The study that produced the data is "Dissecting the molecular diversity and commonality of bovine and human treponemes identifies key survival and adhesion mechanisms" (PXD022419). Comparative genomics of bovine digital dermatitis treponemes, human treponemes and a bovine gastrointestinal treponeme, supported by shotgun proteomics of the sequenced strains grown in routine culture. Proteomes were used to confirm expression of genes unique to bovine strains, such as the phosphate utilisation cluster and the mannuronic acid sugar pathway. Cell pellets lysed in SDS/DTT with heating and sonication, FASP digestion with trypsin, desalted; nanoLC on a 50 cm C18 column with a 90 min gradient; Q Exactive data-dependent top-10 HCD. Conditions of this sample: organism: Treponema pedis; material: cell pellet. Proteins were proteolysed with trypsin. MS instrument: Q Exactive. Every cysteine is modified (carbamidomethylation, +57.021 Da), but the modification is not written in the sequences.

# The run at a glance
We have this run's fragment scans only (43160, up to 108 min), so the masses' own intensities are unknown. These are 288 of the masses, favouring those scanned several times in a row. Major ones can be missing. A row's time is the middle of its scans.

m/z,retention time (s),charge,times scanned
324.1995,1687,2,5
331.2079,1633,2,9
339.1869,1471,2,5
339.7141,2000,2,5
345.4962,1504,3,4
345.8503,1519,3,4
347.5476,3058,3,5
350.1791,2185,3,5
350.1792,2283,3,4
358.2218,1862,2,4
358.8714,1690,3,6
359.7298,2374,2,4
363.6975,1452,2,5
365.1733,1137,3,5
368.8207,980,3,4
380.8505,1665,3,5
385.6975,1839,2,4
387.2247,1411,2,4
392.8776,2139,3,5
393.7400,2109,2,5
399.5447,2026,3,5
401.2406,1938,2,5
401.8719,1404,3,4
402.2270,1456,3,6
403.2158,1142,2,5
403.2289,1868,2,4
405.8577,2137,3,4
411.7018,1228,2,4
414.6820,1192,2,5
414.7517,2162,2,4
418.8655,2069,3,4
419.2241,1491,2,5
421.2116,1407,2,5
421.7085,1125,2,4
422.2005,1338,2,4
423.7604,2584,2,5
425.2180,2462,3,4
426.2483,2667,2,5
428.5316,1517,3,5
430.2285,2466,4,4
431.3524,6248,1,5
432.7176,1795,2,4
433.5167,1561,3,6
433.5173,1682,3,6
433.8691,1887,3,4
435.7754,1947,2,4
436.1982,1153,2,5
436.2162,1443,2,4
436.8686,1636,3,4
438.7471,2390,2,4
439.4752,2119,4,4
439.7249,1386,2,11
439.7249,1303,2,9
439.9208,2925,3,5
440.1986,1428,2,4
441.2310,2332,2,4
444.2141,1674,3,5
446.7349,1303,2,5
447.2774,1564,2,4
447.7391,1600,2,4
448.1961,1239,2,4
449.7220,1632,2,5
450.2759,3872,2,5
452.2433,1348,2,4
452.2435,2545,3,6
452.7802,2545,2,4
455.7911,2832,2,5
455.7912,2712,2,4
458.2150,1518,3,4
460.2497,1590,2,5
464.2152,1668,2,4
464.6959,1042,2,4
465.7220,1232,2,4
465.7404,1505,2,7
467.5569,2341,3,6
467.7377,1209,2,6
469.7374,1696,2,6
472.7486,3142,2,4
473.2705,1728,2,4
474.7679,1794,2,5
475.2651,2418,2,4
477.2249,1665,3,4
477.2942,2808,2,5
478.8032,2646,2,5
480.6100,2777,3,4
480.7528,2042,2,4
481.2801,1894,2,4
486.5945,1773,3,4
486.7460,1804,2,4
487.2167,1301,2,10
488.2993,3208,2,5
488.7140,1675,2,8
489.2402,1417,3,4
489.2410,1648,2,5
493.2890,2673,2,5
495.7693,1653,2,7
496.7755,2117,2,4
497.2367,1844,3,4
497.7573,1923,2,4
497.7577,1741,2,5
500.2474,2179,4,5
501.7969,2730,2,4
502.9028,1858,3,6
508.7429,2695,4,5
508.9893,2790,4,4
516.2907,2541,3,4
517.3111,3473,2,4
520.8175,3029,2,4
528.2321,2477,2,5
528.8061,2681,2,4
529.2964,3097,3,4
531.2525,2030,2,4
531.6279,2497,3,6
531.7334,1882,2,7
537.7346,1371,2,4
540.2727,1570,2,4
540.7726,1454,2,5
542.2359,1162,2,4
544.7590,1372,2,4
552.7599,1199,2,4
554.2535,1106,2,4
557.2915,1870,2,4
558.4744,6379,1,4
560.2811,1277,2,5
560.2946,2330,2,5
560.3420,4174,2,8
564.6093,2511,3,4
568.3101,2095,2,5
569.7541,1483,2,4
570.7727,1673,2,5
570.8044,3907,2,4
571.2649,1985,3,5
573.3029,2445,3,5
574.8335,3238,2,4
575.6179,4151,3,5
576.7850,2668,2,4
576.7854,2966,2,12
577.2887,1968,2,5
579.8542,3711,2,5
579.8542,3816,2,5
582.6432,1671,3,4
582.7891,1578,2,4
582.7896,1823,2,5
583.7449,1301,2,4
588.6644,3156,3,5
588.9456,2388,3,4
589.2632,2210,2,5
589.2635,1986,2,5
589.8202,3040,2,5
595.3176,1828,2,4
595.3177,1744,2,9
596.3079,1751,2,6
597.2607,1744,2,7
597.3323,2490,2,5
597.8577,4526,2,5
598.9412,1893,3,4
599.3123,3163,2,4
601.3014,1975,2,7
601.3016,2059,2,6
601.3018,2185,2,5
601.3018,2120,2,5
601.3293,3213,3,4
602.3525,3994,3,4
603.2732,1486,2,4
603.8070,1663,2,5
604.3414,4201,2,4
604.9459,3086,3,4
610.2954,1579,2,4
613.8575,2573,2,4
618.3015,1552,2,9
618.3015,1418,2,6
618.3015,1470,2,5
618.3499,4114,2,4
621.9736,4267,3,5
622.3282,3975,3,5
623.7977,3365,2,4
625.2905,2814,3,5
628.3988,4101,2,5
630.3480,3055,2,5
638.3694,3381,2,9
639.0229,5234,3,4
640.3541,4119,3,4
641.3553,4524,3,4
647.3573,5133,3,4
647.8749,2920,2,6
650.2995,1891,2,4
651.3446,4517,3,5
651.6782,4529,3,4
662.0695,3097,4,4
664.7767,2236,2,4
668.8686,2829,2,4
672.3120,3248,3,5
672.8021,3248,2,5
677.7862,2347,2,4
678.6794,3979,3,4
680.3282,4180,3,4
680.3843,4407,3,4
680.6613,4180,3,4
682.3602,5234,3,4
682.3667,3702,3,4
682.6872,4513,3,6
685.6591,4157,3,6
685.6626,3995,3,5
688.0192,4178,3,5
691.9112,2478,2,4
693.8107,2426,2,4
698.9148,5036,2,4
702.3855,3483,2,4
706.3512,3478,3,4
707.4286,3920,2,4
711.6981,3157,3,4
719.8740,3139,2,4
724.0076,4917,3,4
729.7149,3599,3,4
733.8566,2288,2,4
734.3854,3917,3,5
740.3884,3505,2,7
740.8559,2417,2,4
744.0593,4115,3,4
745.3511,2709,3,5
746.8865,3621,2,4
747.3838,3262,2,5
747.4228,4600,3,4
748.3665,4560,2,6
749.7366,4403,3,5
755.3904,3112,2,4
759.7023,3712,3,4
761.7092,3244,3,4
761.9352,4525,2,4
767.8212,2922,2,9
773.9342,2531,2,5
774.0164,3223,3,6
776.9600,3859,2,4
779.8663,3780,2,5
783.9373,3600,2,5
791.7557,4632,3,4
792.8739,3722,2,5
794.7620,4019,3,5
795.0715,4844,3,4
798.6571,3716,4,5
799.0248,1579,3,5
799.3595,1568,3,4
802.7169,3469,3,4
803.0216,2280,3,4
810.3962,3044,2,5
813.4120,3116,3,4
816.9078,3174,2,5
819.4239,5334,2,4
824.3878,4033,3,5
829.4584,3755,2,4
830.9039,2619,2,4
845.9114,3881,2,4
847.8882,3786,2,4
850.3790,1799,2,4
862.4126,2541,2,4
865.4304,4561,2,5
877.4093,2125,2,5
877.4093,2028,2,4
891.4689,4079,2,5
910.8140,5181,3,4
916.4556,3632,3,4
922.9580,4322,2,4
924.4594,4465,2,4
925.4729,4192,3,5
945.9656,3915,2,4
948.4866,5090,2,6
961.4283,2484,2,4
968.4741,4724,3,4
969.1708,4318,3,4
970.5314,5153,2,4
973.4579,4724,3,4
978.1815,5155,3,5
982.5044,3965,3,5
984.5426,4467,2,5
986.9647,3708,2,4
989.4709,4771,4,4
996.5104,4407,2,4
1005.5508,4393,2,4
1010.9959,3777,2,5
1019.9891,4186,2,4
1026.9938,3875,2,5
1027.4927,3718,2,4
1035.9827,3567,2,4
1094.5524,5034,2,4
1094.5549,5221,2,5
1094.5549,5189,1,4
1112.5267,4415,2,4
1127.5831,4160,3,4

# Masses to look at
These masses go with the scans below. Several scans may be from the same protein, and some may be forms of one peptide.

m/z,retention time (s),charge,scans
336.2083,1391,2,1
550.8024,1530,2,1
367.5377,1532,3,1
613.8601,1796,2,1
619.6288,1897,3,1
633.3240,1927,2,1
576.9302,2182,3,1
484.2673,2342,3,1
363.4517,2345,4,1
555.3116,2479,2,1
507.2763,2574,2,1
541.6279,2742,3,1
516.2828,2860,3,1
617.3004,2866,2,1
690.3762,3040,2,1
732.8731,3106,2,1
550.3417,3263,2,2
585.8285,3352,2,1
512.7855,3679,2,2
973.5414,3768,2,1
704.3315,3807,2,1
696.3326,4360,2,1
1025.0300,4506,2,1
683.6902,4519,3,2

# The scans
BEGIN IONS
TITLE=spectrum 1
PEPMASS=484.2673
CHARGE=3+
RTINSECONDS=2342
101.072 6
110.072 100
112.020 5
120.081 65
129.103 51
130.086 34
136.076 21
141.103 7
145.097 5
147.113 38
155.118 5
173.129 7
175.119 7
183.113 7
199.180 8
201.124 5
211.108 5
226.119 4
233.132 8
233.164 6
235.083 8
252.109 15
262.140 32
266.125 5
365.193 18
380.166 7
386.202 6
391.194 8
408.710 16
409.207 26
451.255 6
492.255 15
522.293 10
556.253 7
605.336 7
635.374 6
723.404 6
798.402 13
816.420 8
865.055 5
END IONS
Best match: INHQVHSILFDK
ID confidence: secure, 99%
Peak assignments:
immonium H: 110.07
immonium F: 120.08
y1-H2O: 129.10
y1: 147.11
y1-NH3: 130.09
y2: 262.14
y3: 409.21
b3: 365.19
b7++: 408.71
int. NH: 252.11
b7-H2O: 798.40
y4: 522.29
y3-H2O: 391.19
b7: 816.42
int. SI-CO: 173.13
int. NHQ: 380.17
int. SI-H2O: 183.11
y5: 635.37
immonium Q: 101.07
b2-NH3: 211.11
int. HQ: 266.13
int. SI: 201.12

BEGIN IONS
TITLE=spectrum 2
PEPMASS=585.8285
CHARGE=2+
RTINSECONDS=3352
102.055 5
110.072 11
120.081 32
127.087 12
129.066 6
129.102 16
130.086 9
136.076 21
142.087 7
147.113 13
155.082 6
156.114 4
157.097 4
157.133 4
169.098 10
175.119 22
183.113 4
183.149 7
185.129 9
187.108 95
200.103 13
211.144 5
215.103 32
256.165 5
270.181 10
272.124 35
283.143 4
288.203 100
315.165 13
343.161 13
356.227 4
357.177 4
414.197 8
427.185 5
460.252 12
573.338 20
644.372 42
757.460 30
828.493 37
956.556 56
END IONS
Best match: DVGAALALGDLR
ID confidence: secure, 99%
Peak assignments:
y2: 288.20
a2: 187.11
y10: 956.56
y6: 644.37
y8: 828.49
b3: 272.12
b2: 215.10
y7: 757.46
y1: 175.12
y5: 573.34
int. VG-CO: 129.10
b4: 343.16
int. GAA: 200.10
a4: 315.17
y4: 460.25
int. AL: 185.13
b5: 414.20
int. GA: 129.07
int. AAL: 256.17
int. ALGD: 357.18
int. VG: 157.10
int. AL-CO: 157.13

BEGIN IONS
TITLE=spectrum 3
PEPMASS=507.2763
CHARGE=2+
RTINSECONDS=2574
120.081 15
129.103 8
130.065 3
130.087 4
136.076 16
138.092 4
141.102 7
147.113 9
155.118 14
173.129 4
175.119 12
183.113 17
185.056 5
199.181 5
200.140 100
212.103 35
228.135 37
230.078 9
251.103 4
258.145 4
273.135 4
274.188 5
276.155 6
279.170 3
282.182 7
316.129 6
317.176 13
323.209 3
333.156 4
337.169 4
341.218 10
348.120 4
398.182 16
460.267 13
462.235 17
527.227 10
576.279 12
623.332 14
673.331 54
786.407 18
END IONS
Best match: NLIPNWEK
ID confidence: secure, 99%
Peak assignments:
a2: 200.14
y5: 673.33
b2: 228.14
int. PN: 212.10
y3: 462.24
int. PNW: 398.18
y4: 576.28
int. PNWE: 527.23
b3: 341.22
y1: 147.11
y1-H2O: 129.10
int. WE: 316.13
y2: 276.16
y2-H2O: 258.15
y1-NH3: 130.09
y5++: 337.17
b3-H2O: 323.21

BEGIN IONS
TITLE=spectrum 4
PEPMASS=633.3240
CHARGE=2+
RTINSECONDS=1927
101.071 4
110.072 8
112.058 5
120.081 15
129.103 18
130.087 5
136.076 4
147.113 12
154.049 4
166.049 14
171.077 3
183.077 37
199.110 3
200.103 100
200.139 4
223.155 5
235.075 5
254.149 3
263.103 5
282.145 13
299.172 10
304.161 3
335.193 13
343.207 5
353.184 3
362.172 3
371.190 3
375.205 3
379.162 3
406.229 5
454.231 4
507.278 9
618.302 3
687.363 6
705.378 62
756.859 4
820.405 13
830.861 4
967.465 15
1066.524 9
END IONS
Best match: AQVFDPTTATSK
ID confidence: secure, 99%
Peak assignments:
b2: 200.10
y7: 705.38
b2-NH3: 183.08
y1-H2O: 129.10
y9: 967.47
immonium F: 120.08
y3: 335.19
b3-NH3: 282.15
y8: 820.41
y1: 147.11
b3: 299.17
y5: 507.28
y7-H2O: 687.36
y4: 406.23
int. FD: 263.10
y1-NH3: 130.09
immonium Q: 101.07
int. QVF: 375.21
int. PT: 199.11
int. PTTA: 371.19
int. VFD: 362.17

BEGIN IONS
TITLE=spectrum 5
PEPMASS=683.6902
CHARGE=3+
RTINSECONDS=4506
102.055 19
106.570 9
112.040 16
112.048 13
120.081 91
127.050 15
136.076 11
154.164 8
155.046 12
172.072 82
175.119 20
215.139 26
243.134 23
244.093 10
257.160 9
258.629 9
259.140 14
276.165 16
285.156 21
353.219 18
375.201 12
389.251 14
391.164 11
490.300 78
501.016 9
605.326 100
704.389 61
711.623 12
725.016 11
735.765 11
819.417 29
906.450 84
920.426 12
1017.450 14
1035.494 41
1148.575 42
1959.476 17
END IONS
Best match: GNLLENFILESDVDTITR
ID confidence: secure, 99%
Peak assignments:
y5: 605.33
immonium F: 120.08
y8: 906.45
b2: 172.07
y4: 490.30
y6: 704.39
y10: 1148.58
y9: 1035.49
y7: 819.42
int. TI: 215.14
int. LE: 243.13
b3: 285.16
y1: 175.12
immonium E: 102.06
y2: 276.17
y3: 389.25
y2-NH3: 259.14
b2-NH3: 155.05
int. NFI: 375.20
int. ENF: 391.16
int. EN: 244.09
a3: 257.16

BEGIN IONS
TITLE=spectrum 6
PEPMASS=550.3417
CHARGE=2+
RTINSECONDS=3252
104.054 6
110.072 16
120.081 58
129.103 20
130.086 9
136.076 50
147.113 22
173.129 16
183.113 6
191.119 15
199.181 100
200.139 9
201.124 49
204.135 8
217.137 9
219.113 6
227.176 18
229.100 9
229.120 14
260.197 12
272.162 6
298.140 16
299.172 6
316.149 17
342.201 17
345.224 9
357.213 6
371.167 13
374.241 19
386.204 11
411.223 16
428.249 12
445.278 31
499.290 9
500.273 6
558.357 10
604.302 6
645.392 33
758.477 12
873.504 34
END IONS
Best match: ILDISIANLK
ID confidence: secure, 99%
Peak assignments:
a2: 199.18
int. IS: 201.12
y8: 873.50
y6: 645.39
y4: 445.28
y1: 147.11
y1-H2O: 129.10
y3: 374.24
b2: 227.18
b3: 342.20
int. DIS: 316.15
int. DIS-H2O: 298.14
int. IS-CO: 173.13
int. LD: 229.12
y7: 758.48
y4-NH3: 428.25
y2: 260.20
int. SIAN: 386.20
y5: 558.36
y1-NH3: 130.09
int. SIA: 272.16
int. IAN: 299.17
int. IS-H2O: 183.11
y3-NH3: 357.21

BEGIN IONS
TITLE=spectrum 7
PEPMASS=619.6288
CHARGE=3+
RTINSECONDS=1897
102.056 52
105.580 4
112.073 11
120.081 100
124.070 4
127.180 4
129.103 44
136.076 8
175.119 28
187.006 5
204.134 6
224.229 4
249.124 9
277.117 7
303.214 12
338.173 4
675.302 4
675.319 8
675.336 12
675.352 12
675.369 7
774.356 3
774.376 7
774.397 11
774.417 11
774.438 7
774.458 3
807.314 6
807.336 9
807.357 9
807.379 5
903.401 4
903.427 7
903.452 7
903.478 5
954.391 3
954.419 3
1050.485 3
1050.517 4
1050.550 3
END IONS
Best match: KSGEEFEFEVNEEKR
ID confidence: probable, 90%
Peak assignments:
immonium F: 120.08
immonium E: 102.06
y1: 175.12
y2: 303.21
y5: 675.34
y6: 774.42
int. EF-CO: 249.12
b7: 807.36
y7: 903.45
int. EF: 277.12
y8: 1050.52
y5++: 338.17
b8: 954.42

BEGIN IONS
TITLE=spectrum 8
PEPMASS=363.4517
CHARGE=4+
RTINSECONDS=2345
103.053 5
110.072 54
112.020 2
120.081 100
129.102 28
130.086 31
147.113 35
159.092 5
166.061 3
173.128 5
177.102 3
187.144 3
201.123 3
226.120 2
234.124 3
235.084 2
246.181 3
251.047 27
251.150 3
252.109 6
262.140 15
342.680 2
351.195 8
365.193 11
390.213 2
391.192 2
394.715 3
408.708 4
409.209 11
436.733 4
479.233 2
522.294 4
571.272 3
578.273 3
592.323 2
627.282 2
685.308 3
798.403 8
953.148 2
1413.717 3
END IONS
The same neutral mass as scan 1, at another charge and at about the same time. Shared peaks include scan 1's b3, b7++, y1, y2, y3 and y4.
Best match: INHQVHSILFDK
ID confidence: secure, 99%
Peak assignments:
immonium F: 120.08
immonium H: 110.07
y1: 147.11
y1-NH3: 130.09
y1-H2O: 129.10
y2: 262.14
y3: 409.21
b3: 365.19
b7-H2O: 798.40
int. NH: 252.11
int. SI-CO: 173.13
b7++: 408.71
y4: 522.29
int. SI: 201.12
int. NHQV: 479.23
b5: 592.32

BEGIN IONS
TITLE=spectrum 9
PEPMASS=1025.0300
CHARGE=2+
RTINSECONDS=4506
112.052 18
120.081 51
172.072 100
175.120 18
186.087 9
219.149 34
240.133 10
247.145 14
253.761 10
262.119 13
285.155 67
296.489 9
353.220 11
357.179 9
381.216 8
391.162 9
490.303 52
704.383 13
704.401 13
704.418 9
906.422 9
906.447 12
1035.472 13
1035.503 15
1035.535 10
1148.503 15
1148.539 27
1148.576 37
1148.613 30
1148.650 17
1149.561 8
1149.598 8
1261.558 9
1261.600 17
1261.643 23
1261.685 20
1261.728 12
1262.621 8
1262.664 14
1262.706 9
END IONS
The same neutral mass as scan 5, in a different charge state and at about the same time. Shared peaks include scan 5's b2, b3, y1, y4, y6, y8, y9 and y10.
Best match: GNLLENFILESDVDTITR
ID confidence: secure, 99%
Peak assignments:
b2: 172.07
b3: 285.16
y4: 490.30
immonium F: 120.08
y10: 1148.58
y11: 1261.64
y1: 175.12
y9: 1035.50
y6: 704.40
int. NF: 262.12
y8: 906.45
int. ENF: 391.16
int. LEN: 357.18
b4-NH3: 381.22

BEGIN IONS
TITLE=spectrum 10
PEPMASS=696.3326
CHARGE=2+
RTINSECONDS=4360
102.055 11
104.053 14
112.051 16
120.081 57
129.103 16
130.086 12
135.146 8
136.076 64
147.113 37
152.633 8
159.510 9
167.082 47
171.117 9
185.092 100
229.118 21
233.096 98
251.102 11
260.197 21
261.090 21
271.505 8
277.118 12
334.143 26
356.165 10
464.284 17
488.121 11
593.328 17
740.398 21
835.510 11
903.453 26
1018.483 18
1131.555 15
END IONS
Best match: EMLDYFEGFLK
ID confidence: secure, 99%
Peak assignments:
a2: 233.10
immonium Y: 136.08
immonium F: 120.08
y1: 147.11
y7: 903.45
y2: 260.20
int. LD: 229.12
y6: 740.40
b2: 261.09
y8: 1018.48
y4: 464.28
y5: 593.33
y1-H2O: 129.10
y9: 1131.56
immonium M: 104.05
int. FE: 277.12
y1-NH3: 130.09
a1: 102.06
b3-H2O: 356.17

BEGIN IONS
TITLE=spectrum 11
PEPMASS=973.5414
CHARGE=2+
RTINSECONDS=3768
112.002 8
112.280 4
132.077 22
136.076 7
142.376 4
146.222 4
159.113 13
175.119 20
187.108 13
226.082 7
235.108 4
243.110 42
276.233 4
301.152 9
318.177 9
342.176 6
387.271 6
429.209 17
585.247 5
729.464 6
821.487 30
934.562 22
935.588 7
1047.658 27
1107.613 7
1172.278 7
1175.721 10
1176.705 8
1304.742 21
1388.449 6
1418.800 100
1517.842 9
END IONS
Best match: SVNQVNEQIISAYILVR
ID confidence: secure, 99%
Peak assignments:
y12: 1418.80
int. NQ: 243.11
y7: 821.49
y9: 1047.66
y8: 934.56
y11: 1304.74
y1: 175.12
b4: 429.21
b2: 187.11
a2: 159.11
y10: 1175.72
b3: 301.15
immonium Y: 136.08
int. VNQ: 342.18
y3: 387.27
int. AY: 235.11

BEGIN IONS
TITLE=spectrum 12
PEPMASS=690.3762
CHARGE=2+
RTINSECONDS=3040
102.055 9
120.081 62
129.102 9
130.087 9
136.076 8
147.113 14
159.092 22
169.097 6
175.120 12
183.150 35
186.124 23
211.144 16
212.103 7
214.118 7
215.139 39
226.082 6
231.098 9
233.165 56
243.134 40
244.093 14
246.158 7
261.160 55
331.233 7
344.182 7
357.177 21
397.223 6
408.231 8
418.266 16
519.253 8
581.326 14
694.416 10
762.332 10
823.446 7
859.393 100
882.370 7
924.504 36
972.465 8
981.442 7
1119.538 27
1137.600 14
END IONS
Best match: IENVTELYSAIK
ID confidence: secure, 99%
Peak assignments:
b2: 243.13
a2: 215.14
y8: 924.50
b3: 357.18
y4: 418.27
y10: 1137.60
y1: 147.11
y5: 581.33
y6: 694.42
y1-H2O: 129.10
y1-NH3: 130.09
immonium E: 102.06
immonium Y: 136.08
y3: 331.23
y7: 823.45
int. TEL: 344.18
Apparently also in the isolation window: FIFLPNESGEAR (2+), giving y1 175.12, y2 246.16, b2 261.16, b3 408.23, y5 519.25, y8 859.39, y10 1119.54

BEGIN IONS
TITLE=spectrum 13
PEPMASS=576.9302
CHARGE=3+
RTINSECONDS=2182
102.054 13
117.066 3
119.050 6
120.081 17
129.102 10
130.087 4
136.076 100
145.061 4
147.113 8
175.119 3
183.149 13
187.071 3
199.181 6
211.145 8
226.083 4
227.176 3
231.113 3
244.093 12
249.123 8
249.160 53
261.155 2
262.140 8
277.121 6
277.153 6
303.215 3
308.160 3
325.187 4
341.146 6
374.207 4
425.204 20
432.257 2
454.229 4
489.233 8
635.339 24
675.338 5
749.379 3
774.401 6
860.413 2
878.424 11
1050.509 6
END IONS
Against scan 7, the neutral mass is about 128.10 Da lighter. The peaks in common include scan 7's y1, y2, y5, y6 and y8.
Best match: SGEEFEFEVNEEKR
ID confidence: probable, 90%
Peak assignments:
immonium F: 120.08
immonium E: 102.05
y8: 1050.51
y6: 774.40
y5: 675.34
b2: 145.06
y1: 175.12
a2: 117.07
y2: 303.22
y3: 432.26
Apparently also in the isolation window: YIENPIYDK (2+), giving y1 147.11, y2 262.14, b2 277.15, y3 425.20, y5 635.34, y6 749.38, y7 878.42

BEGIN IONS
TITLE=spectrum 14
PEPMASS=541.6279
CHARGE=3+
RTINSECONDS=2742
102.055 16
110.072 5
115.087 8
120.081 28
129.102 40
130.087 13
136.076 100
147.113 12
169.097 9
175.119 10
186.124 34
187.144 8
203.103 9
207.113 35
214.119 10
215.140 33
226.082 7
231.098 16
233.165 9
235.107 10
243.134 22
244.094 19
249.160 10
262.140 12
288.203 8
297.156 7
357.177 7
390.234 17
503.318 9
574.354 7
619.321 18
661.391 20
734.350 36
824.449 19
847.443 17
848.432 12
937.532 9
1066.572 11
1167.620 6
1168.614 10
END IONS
Against scan 12, this peptide measures about 243.12 Da heavier. Recurring here: scan 12's b2, b3 and y1. Shifted by that mass: that scan's y3 to 574.35 (y5 here), y4 to 661.39 (y6 here), y5 to 824.45 (y7 here), y6 to 937.53 (y8 here), y7 to 1066.57 (y9 here).
Best match: IENVTELYSAIKDK
ID confidence: secure, 99%
Peak assignments:
immonium Y: 136.08
y1-H2O: 129.10
int. NV-CO: 186.12
a2: 215.14
b2: 243.13
y6: 661.39
int. EN: 244.09
y7: 824.45
y3: 390.23
int. TE: 231.10
immonium E: 102.06
y1-NH3: 130.09
y1: 147.11
y2: 262.14
y9: 1066.57
int. NV: 214.12
y4: 503.32
y8: 937.53
int. TE-CO: 203.10
int. EN-H2O: 226.08
y5: 574.35
b3: 357.18
y10: 1167.62

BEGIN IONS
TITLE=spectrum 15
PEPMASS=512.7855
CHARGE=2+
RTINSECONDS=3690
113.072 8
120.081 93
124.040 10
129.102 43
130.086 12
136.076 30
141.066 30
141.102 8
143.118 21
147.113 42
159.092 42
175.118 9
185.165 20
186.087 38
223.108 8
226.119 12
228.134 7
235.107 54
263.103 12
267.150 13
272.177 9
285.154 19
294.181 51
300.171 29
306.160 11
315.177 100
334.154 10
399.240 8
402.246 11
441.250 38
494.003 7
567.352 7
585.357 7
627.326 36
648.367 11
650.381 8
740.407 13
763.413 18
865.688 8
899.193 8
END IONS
Best match: NAVIWFFK
ID confidence: secure, 99%
Peak assignments:
immonium F: 120.08
y2: 294.18
y1-H2O: 129.10
y1: 147.11
immonium W: 159.09
y3: 441.25
b2: 186.09
y4: 627.33
int. IW: 300.17
b3: 285.15
y5: 740.41
b3-H2O: 267.15
y1-NH3: 130.09
int. WF-CO: 306.16
int. WF: 334.15
int. IW-CO: 272.18
int. VIW: 399.24

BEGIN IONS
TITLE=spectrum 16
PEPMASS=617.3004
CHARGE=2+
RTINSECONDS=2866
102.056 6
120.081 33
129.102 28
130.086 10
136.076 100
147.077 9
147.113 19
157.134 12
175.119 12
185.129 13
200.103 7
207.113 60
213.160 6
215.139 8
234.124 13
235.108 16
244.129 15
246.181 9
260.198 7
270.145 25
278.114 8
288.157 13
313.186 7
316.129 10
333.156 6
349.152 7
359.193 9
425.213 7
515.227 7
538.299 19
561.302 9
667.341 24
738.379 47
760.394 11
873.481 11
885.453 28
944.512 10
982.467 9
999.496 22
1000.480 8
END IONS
Best match: AYNFAELYSR
ID confidence: secure, 99%
Peak assignments:
immonium Y: 136.08
a2: 207.11
y6: 738.38
immonium F: 120.08
y7: 885.45
y5: 667.34
y8: 999.50
y4: 538.30
b2: 235.11
y1: 175.12
y8-NH3: 982.47
int. YN: 278.11
b3: 349.15
y3: 425.21
immonium E: 102.06
int. NFA: 333.16
Apparently also in the isolation window: SSLAIAQWEVK (2+), giving y1 147.11, y2 246.18, b3 288.16, b4 359.19, y4 561.30, y7 873.48

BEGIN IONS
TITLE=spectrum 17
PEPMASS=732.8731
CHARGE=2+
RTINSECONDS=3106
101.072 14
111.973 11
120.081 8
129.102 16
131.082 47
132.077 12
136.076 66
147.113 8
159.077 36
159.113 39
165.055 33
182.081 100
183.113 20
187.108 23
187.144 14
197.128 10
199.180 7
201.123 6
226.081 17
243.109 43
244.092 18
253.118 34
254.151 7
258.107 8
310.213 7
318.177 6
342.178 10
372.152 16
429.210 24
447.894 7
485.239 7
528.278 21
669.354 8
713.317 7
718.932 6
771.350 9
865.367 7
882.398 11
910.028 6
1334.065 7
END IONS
Best match: SVNQVNEQIISAY
ID confidence: secure, 99%
Peak assignments:
y1: 182.08
immonium Y: 136.08
int. SA-CO: 131.08
int. NQ: 243.11
a2: 159.11
int. SA: 159.08
y2: 253.12
b4: 429.21
b2: 187.11
b5: 528.28
int. IS-H2O: 183.11
int. NE: 244.09
int. NE-H2O: 226.08
int. NEQ: 372.15
immonium Q: 101.07
b8-NH3: 882.40
int. VNQ: 342.18
int. EQ: 258.11
int. NEQI: 485.24
int. IS: 201.12

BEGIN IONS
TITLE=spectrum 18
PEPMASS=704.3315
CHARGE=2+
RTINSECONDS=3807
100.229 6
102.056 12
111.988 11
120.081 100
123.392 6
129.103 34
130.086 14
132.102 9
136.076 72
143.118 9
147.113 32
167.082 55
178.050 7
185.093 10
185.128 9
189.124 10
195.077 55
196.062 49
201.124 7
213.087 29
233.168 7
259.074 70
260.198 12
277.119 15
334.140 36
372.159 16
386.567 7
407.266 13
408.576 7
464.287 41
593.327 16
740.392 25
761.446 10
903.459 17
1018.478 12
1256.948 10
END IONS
Compared with scan 10, this peptide measures about 16.00 Da heavier. Shared peaks include that scan's y1, y2, y4, y5, y6, y7 and y8.
Best match: EM[Oxidation]LDYFEGFLK
ID confidence: secure, 99%
Peak assignments:
immonium F: 120.08
immonium Y: 136.08
b2-H2O: 259.07
y4: 464.29
int. FEG: 334.14
y1-H2O: 129.10
y1: 147.11
b2-CH4SO: 213.09
y6: 740.39
y7: 903.46
b3-H2O: 372.16
y5: 593.33
int. FE: 277.12
y1-NH3: 130.09
y3: 407.27
a1: 102.06
y2: 260.20
y8: 1018.48

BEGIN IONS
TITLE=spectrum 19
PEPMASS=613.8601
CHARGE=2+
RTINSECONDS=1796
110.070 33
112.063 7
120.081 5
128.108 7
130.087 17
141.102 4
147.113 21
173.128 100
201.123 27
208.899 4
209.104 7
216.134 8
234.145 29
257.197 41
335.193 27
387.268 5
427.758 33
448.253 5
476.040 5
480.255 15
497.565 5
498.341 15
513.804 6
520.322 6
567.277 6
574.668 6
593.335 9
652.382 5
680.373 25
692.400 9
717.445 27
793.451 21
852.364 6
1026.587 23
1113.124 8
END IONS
Best match: TVTAHGLIVTSK
ID confidence: secure, 99%
Peak assignments:
a2: 173.13
y8++: 427.76
immonium H: 110.07
y2: 234.15
y3: 335.19
b2: 201.12
y7: 717.45
b7: 680.37
y10: 1026.59
y1: 147.11
b8: 793.45
y1-NH3: 130.09
y2-H2O: 216.13
int. AH: 209.10
y10++: 513.80

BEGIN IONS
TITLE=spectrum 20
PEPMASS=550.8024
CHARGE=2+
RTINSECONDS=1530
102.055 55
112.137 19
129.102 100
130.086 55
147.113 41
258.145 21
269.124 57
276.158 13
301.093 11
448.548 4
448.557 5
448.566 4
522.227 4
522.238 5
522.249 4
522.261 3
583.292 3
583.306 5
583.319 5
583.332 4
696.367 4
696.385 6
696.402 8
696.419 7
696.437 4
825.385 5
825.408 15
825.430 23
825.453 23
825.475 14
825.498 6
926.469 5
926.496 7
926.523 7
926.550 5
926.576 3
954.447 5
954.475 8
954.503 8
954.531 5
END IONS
Best match: ERPISLEEK
ID confidence: probable, 95%
Peak assignments:
y1-H2O: 129.10
b2-NH3: 269.12
a1: 102.06
y1-NH3: 130.09
y1: 147.11
b7: 825.45
y2-H2O: 258.15
y2: 276.16
b6: 696.40
b8: 954.48
a8: 926.50
y8-NH3: 954.53
b5: 583.32

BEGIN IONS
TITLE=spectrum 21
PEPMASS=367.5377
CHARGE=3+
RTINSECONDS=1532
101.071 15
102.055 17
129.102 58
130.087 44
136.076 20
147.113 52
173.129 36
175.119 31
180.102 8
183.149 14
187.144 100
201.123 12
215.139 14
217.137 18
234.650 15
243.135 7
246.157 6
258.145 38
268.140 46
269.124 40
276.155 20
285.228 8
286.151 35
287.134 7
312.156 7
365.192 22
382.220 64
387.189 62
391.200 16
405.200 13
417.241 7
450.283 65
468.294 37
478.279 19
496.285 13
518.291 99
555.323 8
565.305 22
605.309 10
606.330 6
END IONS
Best match: ERPISLEEK
ID confidence: secure, 99%
Peak assignments:
y4: 518.29
y3-H2O: 387.19
y1-H2O: 129.10
y1: 147.11
b2-H2O: 268.14
y1-NH3: 130.09
b2-NH3: 269.12
y2-H2O: 258.15
a4: 468.29
int. IS-CO: 173.13
b2: 286.15
b3-H2O: 365.19
b5-H2O: 565.31
y2: 276.16
b4-H2O: 478.28
a1: 102.06
int. LE-CO: 215.14
b4: 496.29
y3: 405.20
int. IS: 201.12
y5: 605.31
int. LE: 243.14

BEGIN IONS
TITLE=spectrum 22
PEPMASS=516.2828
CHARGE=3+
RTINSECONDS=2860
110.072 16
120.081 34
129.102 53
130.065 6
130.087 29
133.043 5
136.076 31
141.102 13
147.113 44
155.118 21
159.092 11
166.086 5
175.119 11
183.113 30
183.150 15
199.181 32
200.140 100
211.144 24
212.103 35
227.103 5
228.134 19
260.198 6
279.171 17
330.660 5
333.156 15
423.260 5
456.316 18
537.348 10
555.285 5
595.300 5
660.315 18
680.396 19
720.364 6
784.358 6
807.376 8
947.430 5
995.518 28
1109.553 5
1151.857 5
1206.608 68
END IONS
Compared with scan 3, this peptide measures about 533.29 Da heavier. The peaks in common include scan 3's b2 and y1. Moved by the same mass: scan 3's y4 to 1109.55 (y8 here), y5 to 1206.61 (y9 here).
Best match: NLIPNWEKEYIK
ID confidence: secure, 99%
Peak assignments:
a2: 200.14
y9: 1206.61
y1-H2O: 129.10
y1: 147.11
int. PN: 212.10
immonium Y: 136.08
y1-NH3: 130.09
b8: 995.52
int. IP: 211.14
b2: 228.13
y5: 680.40
int. IP-CO: 183.15
immonium W: 159.09
y2: 260.20
int. PNWEKE: 784.36
y3: 423.26
y8: 1109.55
y9-NH3++: 595.30
y8++: 555.29

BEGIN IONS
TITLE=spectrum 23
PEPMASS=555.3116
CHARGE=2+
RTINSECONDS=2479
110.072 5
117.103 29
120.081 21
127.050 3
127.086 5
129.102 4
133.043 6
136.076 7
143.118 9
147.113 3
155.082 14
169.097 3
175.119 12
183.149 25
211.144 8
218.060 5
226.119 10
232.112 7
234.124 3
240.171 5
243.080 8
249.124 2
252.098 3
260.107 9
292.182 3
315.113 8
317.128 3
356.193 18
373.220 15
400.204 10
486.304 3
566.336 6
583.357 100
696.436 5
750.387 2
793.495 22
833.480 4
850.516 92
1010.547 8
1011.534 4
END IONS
Best match: VCGPIPLPTR
ID confidence: secure, 99%
Peak assignments:
y5: 583.36
y8: 850.52
int. PI-CO: 183.15
y7: 793.50
y3-NH3: 356.19
y3: 373.22
int. GP: 155.08
y1: 175.12
b2: 260.11
int. CGP: 315.11
y9: 1010.55
int. PI: 211.14
a2: 232.11
immonium C(cam): 133.04
y5-NH3: 566.34
int. GP-CO: 127.09
int. CG: 218.06
y6: 696.44
y5++: 292.18
b3: 317.13
y4: 486.30

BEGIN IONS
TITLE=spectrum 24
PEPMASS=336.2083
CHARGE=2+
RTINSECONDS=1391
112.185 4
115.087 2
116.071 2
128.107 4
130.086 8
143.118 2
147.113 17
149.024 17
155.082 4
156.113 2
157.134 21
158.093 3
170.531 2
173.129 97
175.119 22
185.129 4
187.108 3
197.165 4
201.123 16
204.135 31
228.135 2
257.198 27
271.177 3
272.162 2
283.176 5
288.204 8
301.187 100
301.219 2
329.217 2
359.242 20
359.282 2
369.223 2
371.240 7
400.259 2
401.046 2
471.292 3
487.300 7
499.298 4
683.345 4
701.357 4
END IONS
Best match: SLAVPGK
ID confidence: secure, 99%
Peak assignments:
y3: 301.19
a2: 173.13
y2: 204.14
int. LA-CO: 157.13
y1: 147.11
b2: 201.12
y1-NH3: 130.09
y3-H2O: 283.18
int. PG: 155.08
int. LA: 185.13
y5: 471.29
y2-NH3: 187.11
b3: 272.16
y4: 400.26

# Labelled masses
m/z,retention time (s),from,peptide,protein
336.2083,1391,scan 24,SLAVPGK,greA
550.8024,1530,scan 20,ERPISLEEK,greA
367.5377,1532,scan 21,ERPISLEEK,greA
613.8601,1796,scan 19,TVTAHGLIVTSK,greA
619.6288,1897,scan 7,KSGEEFEFEVNEEKR,greA
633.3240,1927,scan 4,AQVFDPTTATSK,greA
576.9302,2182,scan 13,SGEEFEFEVNEEKR,greA
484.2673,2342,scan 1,INHQVHSILFDK,greA
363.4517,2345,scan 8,INHQVHSILFDK,greA
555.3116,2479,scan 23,VCGPIPLPTR,a variant or close relative of rpsJ
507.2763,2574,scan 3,NLIPNWEK,greA
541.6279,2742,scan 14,IENVTELYSAIKDK,greA
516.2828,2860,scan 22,NLIPNWEKEYIK,greA
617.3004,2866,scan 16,AYNFAELYSR,greA
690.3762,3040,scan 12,IENVTELYSAIK,greA
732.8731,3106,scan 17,SVNQVNEQIISAY,greA
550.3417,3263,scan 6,ILDISIANLK,greA
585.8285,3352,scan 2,DVGAALALGDLR,greA
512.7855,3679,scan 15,NAVIWFFK,greA
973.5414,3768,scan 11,SVNQVNEQIISAYILVR,greA
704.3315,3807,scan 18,EM[Oxidation]LDYFEGFLK,greA
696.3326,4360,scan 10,EMLDYFEGFLK,greA
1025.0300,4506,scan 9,GNLLENFILESDVDTITR,greA
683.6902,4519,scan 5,GNLLENFILESDVDTITR,greA

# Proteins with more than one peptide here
- Scans 1, 2, 3, 4, 5, 6, 7, 8, 9, 10, 11, 12, 13, 14, 15, 16, 17, 18, 19, 20, 21, 22 and 24: 19 peptides of Transcription elongation factor GreA (greA, S5ZYJ4, Treponema pedis). These scans cover residues 433-441, 477-504, 511-541, 559-570, 609-616, 661-690, 729-740, 763-774, 803-814, 864-878 and 882-891 of its 891 residues.